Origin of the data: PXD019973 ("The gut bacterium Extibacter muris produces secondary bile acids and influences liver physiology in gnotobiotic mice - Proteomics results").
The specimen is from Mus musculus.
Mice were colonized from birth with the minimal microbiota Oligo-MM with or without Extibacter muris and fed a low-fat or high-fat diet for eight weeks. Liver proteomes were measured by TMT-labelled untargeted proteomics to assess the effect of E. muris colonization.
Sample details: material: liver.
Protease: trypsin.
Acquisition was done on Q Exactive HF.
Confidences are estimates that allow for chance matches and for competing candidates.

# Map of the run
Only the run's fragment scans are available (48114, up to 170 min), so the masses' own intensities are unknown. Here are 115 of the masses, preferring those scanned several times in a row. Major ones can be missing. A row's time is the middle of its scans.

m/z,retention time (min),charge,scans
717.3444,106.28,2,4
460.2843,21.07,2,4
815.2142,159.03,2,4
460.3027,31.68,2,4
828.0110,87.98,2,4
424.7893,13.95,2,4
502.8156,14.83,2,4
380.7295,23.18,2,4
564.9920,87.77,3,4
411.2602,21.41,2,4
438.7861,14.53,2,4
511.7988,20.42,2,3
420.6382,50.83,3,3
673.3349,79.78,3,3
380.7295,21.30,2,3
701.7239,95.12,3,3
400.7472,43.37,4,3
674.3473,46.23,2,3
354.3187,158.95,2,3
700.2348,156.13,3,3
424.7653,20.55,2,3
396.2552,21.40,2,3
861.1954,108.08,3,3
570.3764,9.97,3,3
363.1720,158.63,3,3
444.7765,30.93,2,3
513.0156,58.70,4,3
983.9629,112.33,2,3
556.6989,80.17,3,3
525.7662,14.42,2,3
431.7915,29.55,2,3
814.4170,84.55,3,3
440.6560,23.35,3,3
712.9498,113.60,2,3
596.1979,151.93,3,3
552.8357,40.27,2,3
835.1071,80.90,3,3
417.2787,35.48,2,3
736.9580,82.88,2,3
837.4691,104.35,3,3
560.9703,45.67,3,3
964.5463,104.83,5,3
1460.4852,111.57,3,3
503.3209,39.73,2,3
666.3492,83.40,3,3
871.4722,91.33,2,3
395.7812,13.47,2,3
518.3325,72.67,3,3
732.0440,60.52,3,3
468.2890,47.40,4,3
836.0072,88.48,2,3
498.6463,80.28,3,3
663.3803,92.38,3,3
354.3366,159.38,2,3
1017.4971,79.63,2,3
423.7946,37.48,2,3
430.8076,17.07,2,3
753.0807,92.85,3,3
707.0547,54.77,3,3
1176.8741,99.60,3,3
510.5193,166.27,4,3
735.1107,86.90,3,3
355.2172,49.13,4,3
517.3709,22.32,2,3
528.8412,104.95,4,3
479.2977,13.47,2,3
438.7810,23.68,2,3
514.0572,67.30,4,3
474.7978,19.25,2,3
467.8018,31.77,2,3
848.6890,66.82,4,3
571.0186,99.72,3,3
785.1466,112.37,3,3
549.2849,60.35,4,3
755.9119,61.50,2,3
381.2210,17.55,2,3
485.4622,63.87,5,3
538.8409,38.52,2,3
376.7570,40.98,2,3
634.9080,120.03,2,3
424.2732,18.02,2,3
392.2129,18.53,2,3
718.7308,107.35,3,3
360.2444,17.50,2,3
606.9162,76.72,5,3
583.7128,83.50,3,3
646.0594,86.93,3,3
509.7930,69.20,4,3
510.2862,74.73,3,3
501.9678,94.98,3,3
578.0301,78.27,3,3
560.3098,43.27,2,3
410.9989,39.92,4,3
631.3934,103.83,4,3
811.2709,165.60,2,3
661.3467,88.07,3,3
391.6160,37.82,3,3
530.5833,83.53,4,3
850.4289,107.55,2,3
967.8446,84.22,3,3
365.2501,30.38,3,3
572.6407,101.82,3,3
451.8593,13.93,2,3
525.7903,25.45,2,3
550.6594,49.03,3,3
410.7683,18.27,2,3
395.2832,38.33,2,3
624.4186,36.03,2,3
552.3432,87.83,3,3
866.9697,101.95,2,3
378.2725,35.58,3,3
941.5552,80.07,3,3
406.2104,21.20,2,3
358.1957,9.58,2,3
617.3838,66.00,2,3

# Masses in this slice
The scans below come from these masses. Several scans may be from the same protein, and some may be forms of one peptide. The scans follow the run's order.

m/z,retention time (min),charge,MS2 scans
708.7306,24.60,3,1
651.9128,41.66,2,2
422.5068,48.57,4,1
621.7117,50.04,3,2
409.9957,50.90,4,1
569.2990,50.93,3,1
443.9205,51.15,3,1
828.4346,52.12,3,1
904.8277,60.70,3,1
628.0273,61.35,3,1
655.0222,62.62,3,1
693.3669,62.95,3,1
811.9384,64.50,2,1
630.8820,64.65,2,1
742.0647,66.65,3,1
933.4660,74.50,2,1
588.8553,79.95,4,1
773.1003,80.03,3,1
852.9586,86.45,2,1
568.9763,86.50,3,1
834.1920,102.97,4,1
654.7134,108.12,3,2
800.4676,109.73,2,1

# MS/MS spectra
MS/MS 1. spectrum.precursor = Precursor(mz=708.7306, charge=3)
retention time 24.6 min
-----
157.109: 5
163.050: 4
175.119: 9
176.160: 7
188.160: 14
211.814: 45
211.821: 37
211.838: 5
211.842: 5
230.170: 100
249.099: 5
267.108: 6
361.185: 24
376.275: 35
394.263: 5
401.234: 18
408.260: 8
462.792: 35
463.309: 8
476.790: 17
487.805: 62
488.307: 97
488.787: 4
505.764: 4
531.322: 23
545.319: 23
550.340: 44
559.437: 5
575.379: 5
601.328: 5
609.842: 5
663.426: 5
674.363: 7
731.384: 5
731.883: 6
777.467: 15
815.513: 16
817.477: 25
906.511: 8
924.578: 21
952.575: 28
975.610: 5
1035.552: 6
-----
Match: (+229.16)-K(+229.16)NNHHEENISSK(+229.16)
Confidence in the match: 99%
Protein: Spectrin alpha chain, non-erythrocytic 1 (Sptan1, P16546)
Fragment assignments: 230.170 [tag ion] | 376.275 [y(1)] | 408.260 [b(3)++] | 463.309 [y(2)] | 476.790 [b(4)++] | 545.319 [b(5)++] | 550.340 [y(3)] | 559.437 [a(1)] | 601.328 [b(6)-NH3++] | 609.842 [b(6)++] | 663.426 [y(4)] | 674.363 [b(7)++] | 731.384 [b(8)++] | 731.883 [b(8)++ M+1] | 777.467 [y(5)] | 815.513 [b(3)] | 906.511 [y(6)] | 924.578 [a(4)] | 952.575 [b(4)] | 1035.552 [y(7)]

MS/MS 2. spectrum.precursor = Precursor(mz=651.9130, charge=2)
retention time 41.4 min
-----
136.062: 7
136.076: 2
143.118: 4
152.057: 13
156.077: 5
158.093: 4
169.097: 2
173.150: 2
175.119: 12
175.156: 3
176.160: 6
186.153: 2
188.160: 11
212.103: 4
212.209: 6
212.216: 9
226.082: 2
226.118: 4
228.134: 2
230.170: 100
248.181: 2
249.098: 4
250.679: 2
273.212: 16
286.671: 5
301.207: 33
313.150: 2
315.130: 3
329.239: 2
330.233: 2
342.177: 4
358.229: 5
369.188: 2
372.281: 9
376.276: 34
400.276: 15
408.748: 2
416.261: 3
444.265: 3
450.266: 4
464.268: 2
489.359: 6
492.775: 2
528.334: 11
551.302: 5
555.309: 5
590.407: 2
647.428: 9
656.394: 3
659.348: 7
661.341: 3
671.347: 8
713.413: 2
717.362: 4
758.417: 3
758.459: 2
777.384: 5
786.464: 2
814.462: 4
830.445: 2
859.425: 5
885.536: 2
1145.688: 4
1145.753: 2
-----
Match: (+229.16)-AVQQGTIK(+229.16)
Confidence in the match: 99%
Protein: Retinoid-inducible serine carboxypeptidase (Scpep1, Q920A5)
Fragment assignments: 230.170 [tag ion] | 273.212 [a(1)] | 301.207 [b(1)] | 372.281 [a(2)] | 376.276 [y(1)] | 400.276 [b(2)] | 489.359 [y(2)] | 528.334 [b(3)] | 590.407 [y(3)] | 647.428 [y(4)] | 656.394 [b(4)] | 713.413 [b(5)] | 758.459 [y(5)-NH3] | 786.464 [a(6)] | 814.462 [b(6)] | 885.536 [y(6)-H2O]

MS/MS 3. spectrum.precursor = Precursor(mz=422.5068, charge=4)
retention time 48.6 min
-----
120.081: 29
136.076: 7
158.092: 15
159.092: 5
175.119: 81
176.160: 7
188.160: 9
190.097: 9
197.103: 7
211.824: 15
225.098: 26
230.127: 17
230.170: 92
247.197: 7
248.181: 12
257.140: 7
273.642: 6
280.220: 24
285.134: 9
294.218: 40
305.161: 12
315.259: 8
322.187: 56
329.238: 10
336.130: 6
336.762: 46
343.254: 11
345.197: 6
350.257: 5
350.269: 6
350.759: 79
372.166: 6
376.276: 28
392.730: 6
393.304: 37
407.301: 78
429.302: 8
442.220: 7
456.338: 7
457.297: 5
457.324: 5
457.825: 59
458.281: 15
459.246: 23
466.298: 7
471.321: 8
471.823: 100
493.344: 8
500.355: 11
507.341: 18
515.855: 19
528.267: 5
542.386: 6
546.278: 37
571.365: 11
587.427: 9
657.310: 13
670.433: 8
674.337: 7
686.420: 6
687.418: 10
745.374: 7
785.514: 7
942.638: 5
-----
Match: (+229.16)-K(+229.16)LLEAQSHFR
Confidence in the match: 99%
Protein: Spectrin alpha chain, non-erythrocytic 1 (Sptan1, P16546)
Fragment assignments: 120.081 [immonium F] | 158.092 [y(1)-NH3] | 175.119 [y(1)] | 197.103 [internal SH-CO] | 225.098 [internal SH] | 230.127 [y(3)++] | 230.170 [tag ion] | 257.140 [internal HF-CO] | 273.642 [y(4)++] | 285.134 [internal HF] | 294.218 [b(1)++] | 305.161 [y(2)-NH3] | 322.187 [y(2)] | 350.759 [b(2)++] | 372.166 [internal SHF] | 407.301 [b(3)++] | 442.220 [y(3)-NH3] | 459.246 [y(3)] | 471.823 [b(4)++] | 507.341 [b(5)++] | 528.267 [y(4)-H2O] | 546.278 [y(4)] | 571.365 [b(6)++] | 587.427 [b(1)] | 657.310 [y(5)-NH3] | 674.337 [y(5)] | 745.374 [y(6)] | 942.638 [b(4)]

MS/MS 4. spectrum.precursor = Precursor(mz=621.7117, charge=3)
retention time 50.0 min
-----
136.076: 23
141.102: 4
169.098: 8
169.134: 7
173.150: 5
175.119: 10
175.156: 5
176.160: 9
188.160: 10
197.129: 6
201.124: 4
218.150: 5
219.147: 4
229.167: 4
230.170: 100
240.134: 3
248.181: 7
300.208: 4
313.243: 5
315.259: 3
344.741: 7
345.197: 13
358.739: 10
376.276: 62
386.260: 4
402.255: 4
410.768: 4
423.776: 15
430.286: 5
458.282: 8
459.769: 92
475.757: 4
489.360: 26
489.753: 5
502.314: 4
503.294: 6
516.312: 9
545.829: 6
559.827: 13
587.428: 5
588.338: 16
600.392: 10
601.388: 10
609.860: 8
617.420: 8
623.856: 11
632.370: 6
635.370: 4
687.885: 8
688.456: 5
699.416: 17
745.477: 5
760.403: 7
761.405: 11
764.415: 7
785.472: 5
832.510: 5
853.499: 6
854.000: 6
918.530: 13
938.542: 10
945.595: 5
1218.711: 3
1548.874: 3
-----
Match: (+229.16)-K(+229.16)ESDLSGAQIK(+229.16)
Confidence in the match: 99%
Protein: Lamin-B1 (Lmnb1, P14733)
Fragment assignments: 201.124 [internal LS] | 230.170 [tag ion] | 358.739 [b(2)++] | 376.276 [y(1)] | 402.255 [b(3)++] | 459.769 [b(4)++] | 489.360 [y(2)] | 516.312 [b(5)++] | 559.827 [b(6)++] | 587.428 [b(1)] | 588.338 [b(7)++] | 600.392 [y(3)-NH3] | 617.420 [y(3)] | 623.856 [b(8)++] | 687.885 [b(9)++] | 688.456 [y(4)] | 745.477 [y(5)] | 832.510 [y(6)] | 918.530 [b(4)] | 945.595 [y(7)]

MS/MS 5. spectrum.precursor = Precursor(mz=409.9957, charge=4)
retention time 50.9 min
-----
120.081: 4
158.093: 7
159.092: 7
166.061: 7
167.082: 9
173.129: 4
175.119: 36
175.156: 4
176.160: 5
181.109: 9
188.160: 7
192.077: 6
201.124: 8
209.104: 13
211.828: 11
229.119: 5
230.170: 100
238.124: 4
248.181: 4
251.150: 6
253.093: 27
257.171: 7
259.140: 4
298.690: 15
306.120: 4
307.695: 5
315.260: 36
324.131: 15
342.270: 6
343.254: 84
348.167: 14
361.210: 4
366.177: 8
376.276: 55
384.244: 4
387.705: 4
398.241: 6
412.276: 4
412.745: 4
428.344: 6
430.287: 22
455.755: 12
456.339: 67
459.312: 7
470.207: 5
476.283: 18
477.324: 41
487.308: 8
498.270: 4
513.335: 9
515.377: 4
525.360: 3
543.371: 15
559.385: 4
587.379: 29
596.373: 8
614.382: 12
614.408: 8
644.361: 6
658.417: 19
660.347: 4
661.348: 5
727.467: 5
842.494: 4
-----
Match: (+229.16)-ILMAHDIHTK(+229.16)
Confidence in the match: 99%
Protein: N-acetyltaurine hydrolase (Pter, Q60866)
Fragment assignments: 181.109 [internal AH-CO] | 201.124 [internal DI-CO] | 209.104 [internal AH] | 229.119 [internal DI] | 230.170 [tag ion] | 251.150 [internal IH] | 253.093 [internal HD] | 298.690 [y(3)-H2O++] | 307.695 [y(3)++] | 315.260 [a(1)] | 324.131 [internal AHD] | 343.254 [b(1)] | 366.177 [internal HDI] | 376.276 [y(1)] | 398.241 [b(5)++] | 412.745 [y(5)-H2O++] | 428.344 [a(2)] | 455.755 [b(6)++] | 456.339 [b(2)] | 459.312 [y(2)-H2O] | 477.324 [y(2)] | 559.385 [a(3)] | 587.379 [b(3)] | 596.373 [y(3)-H2O] | 614.382 [y(3)] | 658.417 [b(4)] | 727.467 [y(4)] | 842.494 [y(5)]

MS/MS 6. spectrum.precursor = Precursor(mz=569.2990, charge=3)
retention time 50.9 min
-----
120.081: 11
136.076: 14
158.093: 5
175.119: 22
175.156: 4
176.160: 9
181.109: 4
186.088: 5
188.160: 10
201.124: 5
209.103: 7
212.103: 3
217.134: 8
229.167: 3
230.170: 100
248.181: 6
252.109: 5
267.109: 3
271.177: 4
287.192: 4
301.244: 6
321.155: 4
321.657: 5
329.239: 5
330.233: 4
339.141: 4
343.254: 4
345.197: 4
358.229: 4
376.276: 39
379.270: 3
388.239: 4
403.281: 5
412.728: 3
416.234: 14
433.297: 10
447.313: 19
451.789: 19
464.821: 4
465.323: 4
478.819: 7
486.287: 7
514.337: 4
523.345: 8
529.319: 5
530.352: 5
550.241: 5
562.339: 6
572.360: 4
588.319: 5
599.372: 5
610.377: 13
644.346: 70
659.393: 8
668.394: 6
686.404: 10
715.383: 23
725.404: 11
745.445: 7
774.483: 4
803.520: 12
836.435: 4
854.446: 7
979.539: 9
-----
Match: (+229.16)-GEIDAHEDSFK(+229.16)
Confidence in the match: 99%
Protein: Spectrin alpha chain, non-erythrocytic 1 (Sptan1, P16546)
Fragment assignments: 120.081 [immonium F] | 230.170 [tag ion] | 287.192 [b(1)] | 376.276 [y(1)] | 388.239 [a(2)] | 416.234 [b(2)] | 523.345 [y(2)] | 529.319 [b(3)] | 610.377 [y(3)] | 644.346 [b(4)] | 715.383 [b(5)] | 725.404 [y(4)] | 836.435 [y(5)-H2O] | 854.446 [y(5)]

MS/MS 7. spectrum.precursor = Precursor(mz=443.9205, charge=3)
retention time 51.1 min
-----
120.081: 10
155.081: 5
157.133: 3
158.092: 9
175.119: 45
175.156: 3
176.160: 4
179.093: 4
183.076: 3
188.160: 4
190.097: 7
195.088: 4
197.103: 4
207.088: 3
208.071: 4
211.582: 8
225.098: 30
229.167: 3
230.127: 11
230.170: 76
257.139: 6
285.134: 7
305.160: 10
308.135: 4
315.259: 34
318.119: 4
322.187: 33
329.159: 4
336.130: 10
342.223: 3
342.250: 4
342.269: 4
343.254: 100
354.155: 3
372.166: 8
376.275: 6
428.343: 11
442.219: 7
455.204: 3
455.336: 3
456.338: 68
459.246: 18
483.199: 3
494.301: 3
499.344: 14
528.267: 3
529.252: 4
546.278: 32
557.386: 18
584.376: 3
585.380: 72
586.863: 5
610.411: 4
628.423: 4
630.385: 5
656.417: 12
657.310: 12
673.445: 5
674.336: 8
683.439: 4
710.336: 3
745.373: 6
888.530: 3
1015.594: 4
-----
Compared with scan 3, this peptide measures about 357.26 Da lighter. The peaks in common include that scan's y(1), y(2), y(3), y(3)++, y(4), y(5) and y(6). Shifted by that mass: that scan's b(4) to 585.380 (b(3) here).
Match: (+229.16)-LLEAQSHFR
Confidence in the match: 99%
Protein: Spectrin alpha chain, non-erythrocytic 1 (Sptan1, P16546)
Fragment assignments: 120.081 [immonium F] | 158.092 [y(1)-NH3] | 175.119 [y(1)] | 197.103 [internal SH-CO] | 207.088 [internal SH-H2O] | 225.098 [internal SH] | 230.127 [y(3)++] | 230.170 [tag ion] | 257.139 [internal HF-CO] | 285.134 [internal HF] | 305.160 [y(2)-NH3] | 315.259 [a(1)] | 322.187 [y(2)] | 329.159 [y(5)-NH3++] | 343.254 [b(1)] | 354.155 [internal SHF-H2O] | 372.166 [internal SHF] | 428.343 [a(2)] | 442.219 [y(3)-NH3] | 456.338 [b(2)] | 459.246 [y(3)] | 528.267 [y(4)-H2O] | 529.252 [y(4)-NH3] | 546.278 [y(4)] | 557.386 [a(3)] | 585.380 [b(3)] | 628.423 [a(4)] | 656.417 [b(4)] | 657.310 [y(5)-NH3] | 674.336 [y(5)] | 745.373 [y(6)]

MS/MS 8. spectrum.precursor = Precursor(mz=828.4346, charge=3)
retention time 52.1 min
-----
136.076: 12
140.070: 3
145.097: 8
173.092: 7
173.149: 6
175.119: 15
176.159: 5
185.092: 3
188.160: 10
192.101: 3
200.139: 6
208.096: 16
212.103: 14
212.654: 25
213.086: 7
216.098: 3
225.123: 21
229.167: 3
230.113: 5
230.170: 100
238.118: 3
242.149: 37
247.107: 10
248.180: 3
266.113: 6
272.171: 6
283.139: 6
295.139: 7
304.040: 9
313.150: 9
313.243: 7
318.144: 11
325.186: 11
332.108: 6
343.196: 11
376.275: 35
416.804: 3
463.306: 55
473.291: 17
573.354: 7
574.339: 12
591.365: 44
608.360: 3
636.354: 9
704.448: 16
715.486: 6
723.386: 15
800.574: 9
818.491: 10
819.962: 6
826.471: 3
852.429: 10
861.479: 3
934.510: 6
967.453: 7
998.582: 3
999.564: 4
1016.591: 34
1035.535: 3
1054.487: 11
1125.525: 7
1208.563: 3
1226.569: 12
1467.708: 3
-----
Match: LQTASDESYK(+229.16)DPTNIQSK(+229.16)
Confidence in the match: 90%
Protein: Spectrin alpha chain, non-erythrocytic 1 (Sptan1, P16546)
Fragment assignments: 136.076 [immonium Y] | 145.097 [internal TA-CO] | 173.092 [internal TA] | 185.092 [internal DP-CO] | 212.103 [internal QT-H2O] | 213.086 [internal DP] | 216.098 [internal TN] | 225.123 [b(2)-NH3] | 230.113 [internal QT] | 230.170 [tag ion] | 242.149 [b(2)] | 295.139 [internal PTN-H2O] | 313.150 [internal PTN] | 325.186 [b(3)-H2O] | 332.108 [internal SDE] | 343.196 [b(3)] | 376.275 [y(1)] | 463.306 [y(2)] | 473.291 [internal K(+229.16)D] | 573.354 [y(3)-H2O] | 574.339 [y(3)-NH3] | 591.365 [y(3)] | 608.360 [internal SYK(+229.16)] | 636.354 [internal YK(+229.16)D] | 704.448 [y(4)] | 723.386 [internal SYK(+229.16)D] | 818.491 [y(5)] | 826.471 [y(10)++] | 861.479 [y(11)-NH3++] | 934.510 [y(12)++] | 998.582 [y(7)-H2O] | 999.564 [y(7)-NH3] | 1016.591 [y(7)] | 1035.535 [y(14)++] | 1467.708 [b(11)]

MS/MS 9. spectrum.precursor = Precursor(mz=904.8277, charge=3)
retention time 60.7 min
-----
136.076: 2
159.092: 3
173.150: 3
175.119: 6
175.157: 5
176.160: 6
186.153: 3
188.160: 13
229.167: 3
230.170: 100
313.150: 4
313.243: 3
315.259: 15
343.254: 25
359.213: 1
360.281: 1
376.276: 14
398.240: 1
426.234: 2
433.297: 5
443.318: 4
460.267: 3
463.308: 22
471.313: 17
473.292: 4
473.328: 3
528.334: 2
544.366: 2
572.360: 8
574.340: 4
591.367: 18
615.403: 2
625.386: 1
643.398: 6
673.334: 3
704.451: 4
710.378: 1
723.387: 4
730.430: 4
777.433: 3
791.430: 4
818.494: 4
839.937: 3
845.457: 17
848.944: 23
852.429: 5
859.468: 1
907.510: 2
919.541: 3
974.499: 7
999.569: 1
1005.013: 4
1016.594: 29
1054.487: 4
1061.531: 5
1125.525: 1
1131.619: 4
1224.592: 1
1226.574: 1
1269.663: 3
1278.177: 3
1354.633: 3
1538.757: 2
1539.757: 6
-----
Compared with scan 8, the neutral mass is about 229.18 Da heavier. The peaks in common include scan 8's y(1), y(2), y(3), y(4), y(5) and y(7).
Match: (+229.16)-LQTASDESYK(+229.16)DPTNIQSK(+229.16)
Confidence in the match: 99%
Protein: Spectrin alpha chain, non-erythrocytic 1 (Sptan1, P16546)
Fragment assignments: 136.076 [immonium Y] | 230.170 [tag ion] | 313.150 [internal PTN] | 315.259 [a(1)] | 343.254 [b(1)] | 376.276 [y(1)] | 426.234 [internal PTNI] | 443.318 [a(2)] | 463.308 [y(2)] | 471.313 [b(2)] | 473.292 [internal K(+229.16)D] | 544.366 [a(3)] | 572.360 [b(3)] | 574.340 [y(3)-NH3] | 591.367 [y(3)] | 615.403 [a(4)] | 625.386 [b(4)-H2O] | 643.398 [b(4)] | 704.451 [y(4)] | 723.387 [internal SYK(+229.16)D] | 730.430 [b(5)] | 791.430 [b(10)++] | 818.494 [y(5)] | 839.937 [b(11)-H2O++] | 845.457 [b(6)] | 848.944 [b(11)++] | 919.541 [y(6)] | 974.499 [b(7)] | 999.569 [y(7)-NH3] | 1005.013 [b(14)++] | 1016.594 [y(7)] | 1061.531 [b(8)] | 1131.619 [y(8)] | 1224.592 [b(9)]

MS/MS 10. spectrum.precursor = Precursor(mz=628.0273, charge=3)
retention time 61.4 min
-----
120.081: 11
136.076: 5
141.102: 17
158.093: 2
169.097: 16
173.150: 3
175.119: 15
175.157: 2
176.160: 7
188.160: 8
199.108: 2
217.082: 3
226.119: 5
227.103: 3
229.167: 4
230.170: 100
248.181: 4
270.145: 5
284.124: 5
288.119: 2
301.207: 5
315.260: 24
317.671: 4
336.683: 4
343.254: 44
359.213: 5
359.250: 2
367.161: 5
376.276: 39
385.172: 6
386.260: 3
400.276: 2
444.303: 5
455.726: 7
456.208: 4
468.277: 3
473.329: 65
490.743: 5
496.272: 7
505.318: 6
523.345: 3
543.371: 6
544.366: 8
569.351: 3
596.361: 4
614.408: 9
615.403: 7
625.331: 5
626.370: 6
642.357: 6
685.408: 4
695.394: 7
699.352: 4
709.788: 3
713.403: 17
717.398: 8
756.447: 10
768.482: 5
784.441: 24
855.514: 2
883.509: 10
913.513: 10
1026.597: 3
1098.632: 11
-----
Match: (+229.16)-IPEGSAVPATDAAPK(+229.16)
Confidence in the match: 99%
Protein: Septin-9 (Septin9, Q80UG5)
Fragment assignments: 141.102 [internal PA-CO] | 169.097 [internal PA] | 199.108 [internal PE-CO] | 217.082 [internal TD] | 227.103 [internal PE] | 230.170 [tag ion] | 270.145 [internal PAT] | 284.124 [internal PEG] | 288.119 [internal ATD] | 315.260 [a(1)] | 343.254 [b(1)] | 359.250 [y(1)-NH3] | 376.276 [y(1)] | 385.172 [internal PATD] | 456.208 [internal PATDA] | 473.329 [y(2)] | 544.366 [y(3)] | 569.351 [b(3)] | 615.403 [y(4)] | 626.370 [b(4)] | 685.408 [a(5)] | 695.394 [b(5)-H2O] | 713.403 [b(5)] | 756.447 [a(6)] | 784.441 [b(6)] | 855.514 [a(7)] | 883.509 [b(7)] | 1098.632 [y(9)]

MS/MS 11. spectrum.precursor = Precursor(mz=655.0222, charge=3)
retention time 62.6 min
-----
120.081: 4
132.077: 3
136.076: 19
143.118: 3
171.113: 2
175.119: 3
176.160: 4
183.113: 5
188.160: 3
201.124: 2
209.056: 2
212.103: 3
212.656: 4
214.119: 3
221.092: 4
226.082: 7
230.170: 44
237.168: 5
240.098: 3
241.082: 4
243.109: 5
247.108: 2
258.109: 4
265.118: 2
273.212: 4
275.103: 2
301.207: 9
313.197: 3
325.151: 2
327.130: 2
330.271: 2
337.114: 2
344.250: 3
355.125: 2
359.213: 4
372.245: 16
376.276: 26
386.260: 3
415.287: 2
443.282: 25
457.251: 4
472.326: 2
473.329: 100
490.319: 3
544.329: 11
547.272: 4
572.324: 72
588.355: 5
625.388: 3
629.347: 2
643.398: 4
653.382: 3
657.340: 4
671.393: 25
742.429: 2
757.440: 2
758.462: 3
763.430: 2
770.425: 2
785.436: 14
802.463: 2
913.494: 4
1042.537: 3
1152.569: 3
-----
Match: (+229.16)-AAAEVNQEYGLDPK(+229.16)
Confidence in the match: 99%
Protein: Fumarate hydratase, mitochondrial (Fh, P97807)
Fragment assignments: 136.076 [immonium Y] | 143.118 [internal GL-CO] | 171.113 [internal GL] | 214.119 [internal VN] | 221.092 [internal YG] | 230.170 [tag ion] | 237.168 [y(2)++] | 240.098 [internal QE-H2O] | 243.109 [internal NQ] | 258.109 [internal QE] | 273.212 [a(1)] | 301.207 [b(1)] | 344.250 [a(2)] | 372.245 [b(2)] | 376.276 [y(1)] | 415.287 [a(3)] | 443.282 [b(3)] | 473.329 [y(2)] | 544.329 [a(4)] | 572.324 [b(4)] | 588.355 [y(3)] | 643.398 [a(5)] | 653.382 [b(5)-H2O] | 671.393 [b(5)] | 757.440 [a(6)] | 758.462 [y(5)] | 785.436 [b(6)] | 913.494 [b(7)] | 1042.537 [b(8)]

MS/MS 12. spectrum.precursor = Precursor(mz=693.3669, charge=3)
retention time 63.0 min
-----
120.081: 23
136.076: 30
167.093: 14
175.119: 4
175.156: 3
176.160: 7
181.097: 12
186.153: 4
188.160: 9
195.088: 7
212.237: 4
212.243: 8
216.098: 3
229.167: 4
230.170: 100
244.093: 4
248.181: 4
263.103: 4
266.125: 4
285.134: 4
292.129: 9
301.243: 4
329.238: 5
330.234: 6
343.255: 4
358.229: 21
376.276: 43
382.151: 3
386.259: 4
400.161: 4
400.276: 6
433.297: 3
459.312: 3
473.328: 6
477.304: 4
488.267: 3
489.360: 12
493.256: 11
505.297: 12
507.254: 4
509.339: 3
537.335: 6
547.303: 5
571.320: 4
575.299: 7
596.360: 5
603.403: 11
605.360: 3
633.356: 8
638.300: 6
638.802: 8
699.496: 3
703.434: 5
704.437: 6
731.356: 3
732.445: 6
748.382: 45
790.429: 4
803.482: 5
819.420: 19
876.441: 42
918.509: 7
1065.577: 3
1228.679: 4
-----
Match: (+229.16)-QFQDAGHFDAENIK(+229.16)
Confidence in the match: 90%
Protein: Spectrin alpha chain, non-erythrocytic 1 (Sptan1, P16546)
Fragment assignments: 120.081 [immonium F] | 167.093 [internal GH-CO] | 195.088 [internal GH] | 216.098 [internal QD-CO] | 230.170 [tag ion] | 244.093 [internal QD] | 263.103 [internal FD] | 266.125 [internal AGH] | 285.134 [internal HF] | 330.234 [a(1)] | 358.229 [b(1)] | 376.276 [y(1)] | 400.161 [internal HFD] | 477.304 [a(2)] | 488.267 [b(2)-NH3] | 489.360 [y(2)] | 505.297 [b(2)] | 507.254 [b(7)++] | 603.403 [y(3)] | 605.360 [a(3)] | 633.356 [b(3)] | 638.300 [b(9)++] | 638.802 [b(9)++ M+1] | 731.356 [b(4)-NH3] | 732.445 [y(4)] | 748.382 [b(4)] | 803.482 [y(5)] | 819.420 [b(5)] | 876.441 [b(6)] | 918.509 [y(6)] | 1065.577 [y(7)]

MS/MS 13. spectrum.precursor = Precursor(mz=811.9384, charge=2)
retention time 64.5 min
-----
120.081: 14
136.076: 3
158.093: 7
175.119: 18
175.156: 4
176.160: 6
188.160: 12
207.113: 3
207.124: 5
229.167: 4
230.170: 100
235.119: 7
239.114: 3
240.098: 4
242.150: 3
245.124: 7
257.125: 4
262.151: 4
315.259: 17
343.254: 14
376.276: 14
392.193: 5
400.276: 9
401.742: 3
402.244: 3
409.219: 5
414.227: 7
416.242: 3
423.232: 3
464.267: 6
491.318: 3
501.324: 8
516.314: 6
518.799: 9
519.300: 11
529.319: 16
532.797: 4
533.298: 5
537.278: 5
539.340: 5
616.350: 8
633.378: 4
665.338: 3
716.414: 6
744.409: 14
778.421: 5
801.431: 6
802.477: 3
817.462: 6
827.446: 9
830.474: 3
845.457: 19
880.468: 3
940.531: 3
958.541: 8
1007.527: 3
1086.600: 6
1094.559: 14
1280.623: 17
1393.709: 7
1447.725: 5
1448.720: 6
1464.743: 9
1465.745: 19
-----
Match: (+229.16)-LGESQTLQQFSR
Confidence in the match: 99%
Protein: Spectrin alpha chain, non-erythrocytic 1 (Sptan1, P16546)
Fragment assignments: 120.081 [immonium F] | 158.093 [y(1)-NH3] | 175.119 [y(1)] | 230.170 [tag ion] | 242.150 [internal LQ] | 245.124 [y(2)-NH3] | 257.125 [internal QQ] | 262.151 [y(2)] | 315.259 [a(1)] | 343.254 [b(1)] | 392.193 [y(3)-NH3] | 400.276 [b(2)] | 409.219 [y(3)] | 501.324 [a(3)] | 529.319 [b(3)] | 537.278 [y(4)] | 616.350 [b(4)] | 665.338 [y(5)] | 716.414 [a(5)] | 744.409 [b(5)] | 778.421 [y(6)] | 817.462 [a(6)] | 827.446 [b(6)-H2O] | 845.457 [b(6)] | 940.531 [b(7)-H2O] | 958.541 [b(7)] | 1007.527 [y(8)] | 1086.600 [b(8)] | 1094.559 [y(9)] | 1280.623 [y(11)]

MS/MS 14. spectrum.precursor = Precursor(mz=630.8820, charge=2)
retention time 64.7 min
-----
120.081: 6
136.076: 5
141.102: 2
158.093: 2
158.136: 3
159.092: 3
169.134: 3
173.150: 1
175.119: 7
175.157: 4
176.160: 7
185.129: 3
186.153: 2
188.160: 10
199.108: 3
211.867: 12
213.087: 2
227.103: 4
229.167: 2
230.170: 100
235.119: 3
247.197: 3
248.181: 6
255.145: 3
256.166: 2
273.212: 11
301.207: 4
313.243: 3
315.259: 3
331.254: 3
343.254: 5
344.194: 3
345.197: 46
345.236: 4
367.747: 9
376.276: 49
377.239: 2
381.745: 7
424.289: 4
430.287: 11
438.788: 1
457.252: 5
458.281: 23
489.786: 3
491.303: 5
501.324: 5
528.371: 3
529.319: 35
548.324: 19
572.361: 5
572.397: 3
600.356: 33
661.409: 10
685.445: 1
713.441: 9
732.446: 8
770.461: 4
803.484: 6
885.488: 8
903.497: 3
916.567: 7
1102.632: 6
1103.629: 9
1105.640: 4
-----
Match: (+229.16)-DLAALGDK(+229.16)
Confidence in the match: 99%
Protein: Spectrin alpha chain, non-erythrocytic 1 (Sptan1, P16546)
Fragment assignments: 185.129 [internal LA] | 230.170 [tag ion] | 256.166 [internal LAA] | 345.197 [b(1)] | 376.276 [y(1)] | 430.287 [a(2)] | 458.281 [b(2)] | 491.303 [y(2)] | 501.324 [a(3)] | 529.319 [b(3)] | 548.324 [y(3)] | 572.361 [a(4)] | 600.356 [b(4)] | 661.409 [y(4)] | 685.445 [a(5)] | 713.441 [b(5)] | 732.446 [y(5)] | 770.461 [b(6)] | 803.484 [y(6)] | 885.488 [b(7)] | 916.567 [y(7)]

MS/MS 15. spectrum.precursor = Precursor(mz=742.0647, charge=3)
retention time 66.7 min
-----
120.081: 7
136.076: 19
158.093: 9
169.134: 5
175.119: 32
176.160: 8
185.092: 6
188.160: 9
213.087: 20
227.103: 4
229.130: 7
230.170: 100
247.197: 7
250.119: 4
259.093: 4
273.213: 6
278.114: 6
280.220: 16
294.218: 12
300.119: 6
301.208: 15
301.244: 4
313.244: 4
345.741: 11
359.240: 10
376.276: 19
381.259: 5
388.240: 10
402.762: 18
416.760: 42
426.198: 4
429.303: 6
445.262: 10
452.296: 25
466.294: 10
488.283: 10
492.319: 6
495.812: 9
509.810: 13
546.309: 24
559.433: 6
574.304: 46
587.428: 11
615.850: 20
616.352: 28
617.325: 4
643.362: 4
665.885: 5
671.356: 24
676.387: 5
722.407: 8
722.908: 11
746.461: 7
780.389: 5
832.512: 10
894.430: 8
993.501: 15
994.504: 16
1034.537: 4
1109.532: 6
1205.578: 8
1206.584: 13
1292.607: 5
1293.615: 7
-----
Match: (+229.16)-K(+229.16)MNVSPDVNYEELAR as its M+1 isotope
Confidence in the match: 90%
Protein: 26S proteasome regulatory subunit 6A (Psmc3, O88685)
Fragment assignments: 136.076 [immonium Y] | 158.093 [y(1)-NH3] | 175.119 [y(1)] | 229.130 [y(2)-NH3] | 230.170 [tag ion] | 294.218 [b(1)++] | 300.119 [internal SPD] | 359.240 [y(3)] | 416.760 [b(3)++] | 426.198 [internal PDVN] | 466.294 [b(4)++] | 488.283 [y(4)] | 509.810 [b(5)++] | 559.433 [a(1)] | 587.428 [b(1)] | 615.850 [b(7)++] | 616.352 [b(7)++ M+1] | 617.325 [y(5)] | 722.407 [b(9)++] | 722.908 [b(9)++ M+1] | 780.389 [y(6)] | 832.512 [b(3)] | 894.430 [y(7)] | 993.501 [y(8)] | 994.504 [y(8) M+1] | 1205.578 [y(10)] | 1206.584 [y(10) M+1] | 1292.607 [y(11)] | 1293.615 [y(11) M+1]

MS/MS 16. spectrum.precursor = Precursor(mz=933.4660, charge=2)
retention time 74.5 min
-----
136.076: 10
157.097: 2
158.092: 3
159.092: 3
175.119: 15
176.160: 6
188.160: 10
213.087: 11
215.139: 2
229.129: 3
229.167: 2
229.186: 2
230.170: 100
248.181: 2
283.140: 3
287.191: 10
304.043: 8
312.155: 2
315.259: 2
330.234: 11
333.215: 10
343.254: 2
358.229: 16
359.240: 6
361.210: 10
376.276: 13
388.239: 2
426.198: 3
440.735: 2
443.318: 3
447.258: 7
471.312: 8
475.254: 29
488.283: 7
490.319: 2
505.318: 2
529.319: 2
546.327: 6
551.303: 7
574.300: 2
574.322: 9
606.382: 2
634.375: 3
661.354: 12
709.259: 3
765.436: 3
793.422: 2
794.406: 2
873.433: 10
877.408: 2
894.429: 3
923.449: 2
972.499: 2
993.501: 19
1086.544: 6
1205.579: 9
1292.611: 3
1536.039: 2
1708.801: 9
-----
Match: (+229.16)-MNVSPDVNYEELAR
Confidence in the match: 99%
Protein: 26S proteasome regulatory subunit 6A (Psmc3, O88685)
Fragment assignments: 136.076 [immonium Y] | 158.092 [y(1)-NH3] | 175.119 [y(1)] | 213.087 [internal PD] | 229.129 [y(2)-NH3] | 230.170 [tag ion] | 312.155 [internal PDV] | 333.215 [a(1)] | 359.240 [y(3)] | 361.210 [b(1)] | 426.198 [internal PDVN] | 447.258 [a(2)] | 475.254 [b(2)] | 488.283 [y(4)] | 546.327 [a(3)] | 574.322 [b(3)] | 661.354 [b(4)] | 873.433 [b(6)] | 877.408 [y(7)-NH3] | 894.429 [y(7)] | 972.499 [b(7)] | 993.501 [y(8)] | 1086.544 [b(8)] | 1205.579 [y(10)] | 1292.611 [y(11)]

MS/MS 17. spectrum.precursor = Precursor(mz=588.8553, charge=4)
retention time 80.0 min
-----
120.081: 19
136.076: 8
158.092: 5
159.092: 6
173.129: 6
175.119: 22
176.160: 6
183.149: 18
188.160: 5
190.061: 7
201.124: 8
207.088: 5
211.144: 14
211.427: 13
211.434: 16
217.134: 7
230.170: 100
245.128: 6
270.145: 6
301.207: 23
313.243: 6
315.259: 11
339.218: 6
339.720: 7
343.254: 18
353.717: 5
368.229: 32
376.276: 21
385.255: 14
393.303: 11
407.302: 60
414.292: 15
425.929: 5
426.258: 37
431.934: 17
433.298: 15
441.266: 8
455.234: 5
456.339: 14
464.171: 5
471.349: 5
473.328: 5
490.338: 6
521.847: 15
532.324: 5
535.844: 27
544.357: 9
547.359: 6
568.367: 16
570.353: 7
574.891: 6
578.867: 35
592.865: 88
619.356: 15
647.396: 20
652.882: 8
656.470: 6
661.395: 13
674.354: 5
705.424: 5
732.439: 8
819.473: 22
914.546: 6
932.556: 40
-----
Match: (+229.16)-IIK(+229.16)PC(+57.02)NHVLSLSFPIR
Confidence in the match: 99%
Protein: Glutamate dehydrogenase 1, mitochondrial (Glud1, P26443)
Fragment assignments: 120.081 [immonium F] | 158.092 [y(1)-NH3] | 173.129 [internal LS-CO] | 175.119 [y(1)] | 183.149 [internal PI-CO] | 201.124 [internal LS] | 211.144 [internal PI] | 217.134 [internal FP-CO] | 230.170 [tag ion] | 245.128 [internal FP] | 315.259 [a(1)] | 343.254 [b(1)] | 368.229 [y(3)-NH3] | 385.255 [y(3)] | 407.302 [b(3)++] | 441.266 [b(7)+++] | 456.339 [b(2)] | 471.349 [internal IK(+229.16)] | 532.324 [y(4)] | 535.844 [b(5)++] | 592.865 [b(6)++] | 619.356 [y(5)] | 652.882 [b(7)-NH3++] | 661.395 [b(7)++] | 732.439 [y(6)] | 819.473 [y(7)] | 914.546 [y(8)-H2O] | 932.556 [y(8)]

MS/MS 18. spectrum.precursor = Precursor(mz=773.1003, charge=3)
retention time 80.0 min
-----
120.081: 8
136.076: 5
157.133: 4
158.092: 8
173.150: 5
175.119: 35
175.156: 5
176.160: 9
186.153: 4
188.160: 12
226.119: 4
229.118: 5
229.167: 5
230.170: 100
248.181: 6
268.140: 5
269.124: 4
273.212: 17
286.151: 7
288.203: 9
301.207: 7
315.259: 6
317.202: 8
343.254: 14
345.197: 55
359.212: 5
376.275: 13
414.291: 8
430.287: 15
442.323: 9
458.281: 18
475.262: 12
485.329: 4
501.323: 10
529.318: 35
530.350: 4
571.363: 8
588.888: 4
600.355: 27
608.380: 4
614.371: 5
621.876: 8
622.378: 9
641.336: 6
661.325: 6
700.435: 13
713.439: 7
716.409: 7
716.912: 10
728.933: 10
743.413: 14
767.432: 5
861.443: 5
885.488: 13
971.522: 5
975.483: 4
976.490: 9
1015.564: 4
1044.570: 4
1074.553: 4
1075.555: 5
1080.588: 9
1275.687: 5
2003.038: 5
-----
Match: (+229.16)-DLAALGDK(+229.16)VNSLGETAQR as its M+1 isotope
Confidence in the match: 90%
Protein: Spectrin alpha chain, non-erythrocytic 1 (Sptan1, P16546)
Fragment assignments: 158.092 [y(1)-NH3] | 175.119 [y(1)] | 230.170 [tag ion] | 286.151 [y(2)-NH3] | 317.202 [a(1)] | 345.197 [b(1)] | 430.287 [a(2)] | 458.281 [b(2)] | 475.262 [y(4)] | 501.323 [a(3)] | 529.318 [b(3)] | 600.355 [b(4)] | 621.876 [b(8)++] | 622.378 [b(8)++ M+1] | 661.325 [y(6)] | 713.439 [b(5)] | 716.409 [y(11)++] | 716.912 [y(11)++ M+1] | 861.443 [y(8)] | 885.488 [b(7)] | 975.483 [y(9)] | 976.490 [y(9) M+1] | 1074.553 [y(10)] | 1075.555 [y(10) M+1]

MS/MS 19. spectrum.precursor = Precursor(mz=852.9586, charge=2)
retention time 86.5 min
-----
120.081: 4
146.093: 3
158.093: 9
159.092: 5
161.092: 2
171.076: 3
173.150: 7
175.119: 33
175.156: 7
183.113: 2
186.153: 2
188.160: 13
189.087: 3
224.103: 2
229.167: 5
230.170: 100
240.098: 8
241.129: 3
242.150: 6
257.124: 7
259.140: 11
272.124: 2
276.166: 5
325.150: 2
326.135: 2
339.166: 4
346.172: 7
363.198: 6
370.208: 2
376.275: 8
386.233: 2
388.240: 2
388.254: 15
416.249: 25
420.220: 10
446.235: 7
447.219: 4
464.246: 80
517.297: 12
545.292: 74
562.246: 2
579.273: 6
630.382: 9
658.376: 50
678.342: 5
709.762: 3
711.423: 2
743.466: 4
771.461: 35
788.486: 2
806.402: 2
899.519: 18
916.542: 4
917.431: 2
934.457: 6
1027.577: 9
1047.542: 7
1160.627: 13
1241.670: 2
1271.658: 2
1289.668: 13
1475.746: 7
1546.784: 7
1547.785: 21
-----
Match: (+229.16)-WELLQQVDTSTR
Confidence in the match: 99%
Protein: Keratin, type II cytoskeletal 1 (KRT1, P04264, Homo sapiens) (or a close relative), a common contaminant
Fragment assignments: 158.093 [y(1)-NH3] | 159.092 [immonium W] | 161.092 [internal TS-CO] | 171.076 [internal TS-H2O] | 175.119 [y(1)] | 189.087 [internal TS] | 230.170 [tag ion] | 242.150 [internal LQ] | 257.124 [internal QQ] | 259.140 [y(2)-NH3] | 276.166 [y(2)] | 346.172 [y(3)-NH3] | 363.198 [y(3)] | 370.208 [internal LQQ] | 388.254 [a(1)] | 416.249 [b(1)] | 446.235 [y(4)-H2O] | 447.219 [y(4)-NH3] | 464.246 [y(4)] | 517.297 [a(2)] | 545.292 [b(2)] | 562.246 [y(5)-NH3] | 579.273 [y(5)] | 630.382 [a(3)] | 658.376 [b(3)] | 678.342 [y(6)] | 743.466 [a(4)] | 771.461 [b(4)] | 806.402 [y(7)] | 899.519 [b(5)] | 917.431 [y(8)-NH3] | 934.457 [y(8)] | 1027.577 [b(6)] | 1047.542 [y(9)] | 1160.627 [y(10)] | 1241.670 [b(8)] | 1271.658 [y(11)-H2O] | 1289.668 [y(11)]

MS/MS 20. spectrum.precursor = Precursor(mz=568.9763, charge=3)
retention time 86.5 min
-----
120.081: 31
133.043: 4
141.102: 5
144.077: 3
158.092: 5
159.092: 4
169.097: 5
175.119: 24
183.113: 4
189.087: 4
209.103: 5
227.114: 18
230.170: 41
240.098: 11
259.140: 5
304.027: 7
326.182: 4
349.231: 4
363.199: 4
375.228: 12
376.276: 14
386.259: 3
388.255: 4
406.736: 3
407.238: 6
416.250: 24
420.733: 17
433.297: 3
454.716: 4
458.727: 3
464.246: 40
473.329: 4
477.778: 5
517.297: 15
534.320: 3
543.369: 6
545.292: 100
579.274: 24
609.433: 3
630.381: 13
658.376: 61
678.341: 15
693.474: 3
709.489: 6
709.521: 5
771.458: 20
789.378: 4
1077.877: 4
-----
Same neutral mass as scan 19, in a different charge state and at about the same time. The peaks in common include scan 19's b(2), b(3), b(4), y(1), y(3), y(4), y(5) and y(6).
Match: (+229.16)-WELLQQVDTSTR
Confidence in the match: 99%
Protein: Keratin, type II cytoskeletal 1 (KRT1, P04264, Homo sapiens) (or a close relative), a common contaminant
Fragment assignments: 158.092 [y(1)-NH3] | 159.092 [immonium W] | 175.119 [y(1)] | 189.087 [internal TS] | 230.170 [tag ion] | 259.140 [y(2)-NH3] | 363.199 [y(3)] | 388.255 [a(1)] | 416.250 [b(1)] | 458.727 [y(8)-H2O++] | 464.246 [y(4)] | 517.297 [a(2)] | 545.292 [b(2)] | 579.274 [y(5)] | 630.381 [a(3)] | 658.376 [b(3)] | 678.341 [y(6)] | 771.458 [b(4)] | 789.378 [y(7)-NH3]

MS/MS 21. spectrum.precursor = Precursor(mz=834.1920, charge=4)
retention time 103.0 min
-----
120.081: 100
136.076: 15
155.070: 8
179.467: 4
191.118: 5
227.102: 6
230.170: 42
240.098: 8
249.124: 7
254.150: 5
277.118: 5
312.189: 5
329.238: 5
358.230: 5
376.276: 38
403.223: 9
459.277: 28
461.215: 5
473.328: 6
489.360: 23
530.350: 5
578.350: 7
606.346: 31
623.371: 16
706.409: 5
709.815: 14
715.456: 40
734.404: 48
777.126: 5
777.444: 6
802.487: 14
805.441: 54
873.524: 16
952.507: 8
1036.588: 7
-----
Match: (+229.16)-AGTFQAFEQFGQQLLAHGHYASPEIK(+229.16)
Confidence in the match: 90%
Protein: Spectrin alpha chain, non-erythrocytic 1 (Sptan1, P16546)
Fragment assignments: 120.081 [immonium F] | 136.076 [immonium Y] | 227.102 [internal PE] | 230.170 [tag ion] | 249.124 [internal TF] | 277.118 [internal FE] | 358.230 [b(2)] | 376.276 [y(1)] | 459.277 [b(3)] | 461.215 [internal QFGQ] | 489.360 [y(2)] | 578.350 [a(4)] | 606.346 [b(4)] | 706.409 [a(5)] | 715.456 [y(4)] | 734.404 [b(5)] | 777.444 [a(6)] | 802.487 [y(5)] | 805.441 [b(6)] | 873.524 [y(6)] | 952.507 [b(7)] | 1036.588 [y(7)]

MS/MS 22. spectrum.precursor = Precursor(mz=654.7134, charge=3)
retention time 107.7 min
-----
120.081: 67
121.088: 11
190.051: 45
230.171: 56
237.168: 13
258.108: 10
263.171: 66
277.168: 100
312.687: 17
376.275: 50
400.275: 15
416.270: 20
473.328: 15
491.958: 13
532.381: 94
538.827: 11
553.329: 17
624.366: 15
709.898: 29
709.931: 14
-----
Match: none found

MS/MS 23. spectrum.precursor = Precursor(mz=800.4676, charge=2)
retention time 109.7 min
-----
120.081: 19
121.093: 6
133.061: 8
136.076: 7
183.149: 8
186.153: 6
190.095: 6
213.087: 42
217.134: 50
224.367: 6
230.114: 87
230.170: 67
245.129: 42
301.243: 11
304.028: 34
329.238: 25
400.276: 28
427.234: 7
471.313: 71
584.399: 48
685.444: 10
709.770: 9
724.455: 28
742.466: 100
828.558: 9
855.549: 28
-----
Match: (+229.16)-VAALTGLPFVTAPN
Confidence in the match: 99%
Protein: Fumarate hydratase, mitochondrial (Fh, P97807)
Fragment assignments: 120.081 [immonium F] | 133.061 [y(1)] | 213.087 [y(2)-NH3] | 217.134 [internal PF-CO] | 230.114 [y(2)] | 230.170 [tag ion] | 245.129 [internal PF] | 301.243 [a(1)] | 329.238 [b(1)] | 400.276 [b(2)] | 471.313 [b(3)] | 584.399 [b(4)] | 685.444 [b(5)] | 724.455 [b(6)-H2O] | 742.466 [b(6)] | 855.549 [b(7)]

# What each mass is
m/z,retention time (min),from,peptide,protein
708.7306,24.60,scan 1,(+229.16)-K(+229.16)NNHHEENISSK(+229.16),Sptan1
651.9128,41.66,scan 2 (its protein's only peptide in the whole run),(+229.16)-AVQQGTIK(+229.16),Scpep1 (rests on one peptide)
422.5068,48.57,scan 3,(+229.16)-K(+229.16)LLEAQSHFR,Sptan1
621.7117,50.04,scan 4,(+229.16)-K(+229.16)ESDLSGAQIK(+229.16),Lmnb1
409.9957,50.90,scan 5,(+229.16)-ILMAHDIHTK(+229.16),Pter
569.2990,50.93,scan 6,(+229.16)-GEIDAHEDSFK(+229.16),Sptan1
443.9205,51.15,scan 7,(+229.16)-LLEAQSHFR,Sptan1
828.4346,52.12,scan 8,LQTASDESYK(+229.16)DPTNIQSK(+229.16),Sptan1
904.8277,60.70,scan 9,(+229.16)-LQTASDESYK(+229.16)DPTNIQSK(+229.16),Sptan1
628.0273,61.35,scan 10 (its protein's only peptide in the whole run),(+229.16)-IPEGSAVPATDAAPK(+229.16),Septin9 (rests on one peptide)
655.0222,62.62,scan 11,(+229.16)-AAAEVNQEYGLDPK(+229.16),Fh
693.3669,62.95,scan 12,(+229.16)-QFQDAGHFDAENIK(+229.16),Sptan1
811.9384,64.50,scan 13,(+229.16)-LGESQTLQQFSR,Sptan1
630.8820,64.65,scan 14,(+229.16)-DLAALGDK(+229.16),Sptan1
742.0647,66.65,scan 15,(+229.16)-K(+229.16)MNVSPDVNYEELAR as its M+1 isotope,Psmc3
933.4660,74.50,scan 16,(+229.16)-MNVSPDVNYEELAR,Psmc3
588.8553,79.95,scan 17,(+229.16)-IIK(+229.16)PC(+57.02)NHVLSLSFPIR,Glud1
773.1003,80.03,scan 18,(+229.16)-DLAALGDK(+229.16)VNSLGETAQR as its M+1 isotope,Sptan1
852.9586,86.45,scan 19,(+229.16)-WELLQQVDTSTR,"KRT1 of Homo sapiens (or a close relative), a contaminant"
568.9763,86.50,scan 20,(+229.16)-WELLQQVDTSTR,"KRT1 of Homo sapiens (or a close relative), a contaminant"
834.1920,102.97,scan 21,(+229.16)-AGTFQAFEQFGQQLLAHGHYASPEIK(+229.16),Sptan1
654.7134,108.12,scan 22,unassigned,-
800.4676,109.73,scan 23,(+229.16)-VAALTGLPFVTAPN,Fh

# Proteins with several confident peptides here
- Scans 1, 3, 6, 7, 8, 9, 12, 13, 14, 18 and 21: 10 peptides of Spectrin alpha chain, non-erythrocytic 1 (Sptan1, P16546). These scans cover residues 408-418, 743-756, 1281-1298, 1392-1417, 1547-1558, 1571-1588, 1939-1950 and 2078-2087 of its 2472 residues.
- Scans 11 and 23: 2 peptides of Fumarate hydratase, mitochondrial (Fh, P97807). These scans cover residues 99-112 and 294-307 of its 507 residues.
- Scans 15 and 16: 2 peptides of 26S proteasome regulatory subunit 6A (Psmc3, O88685). These scans cover residues 375-389 of its 442 residues.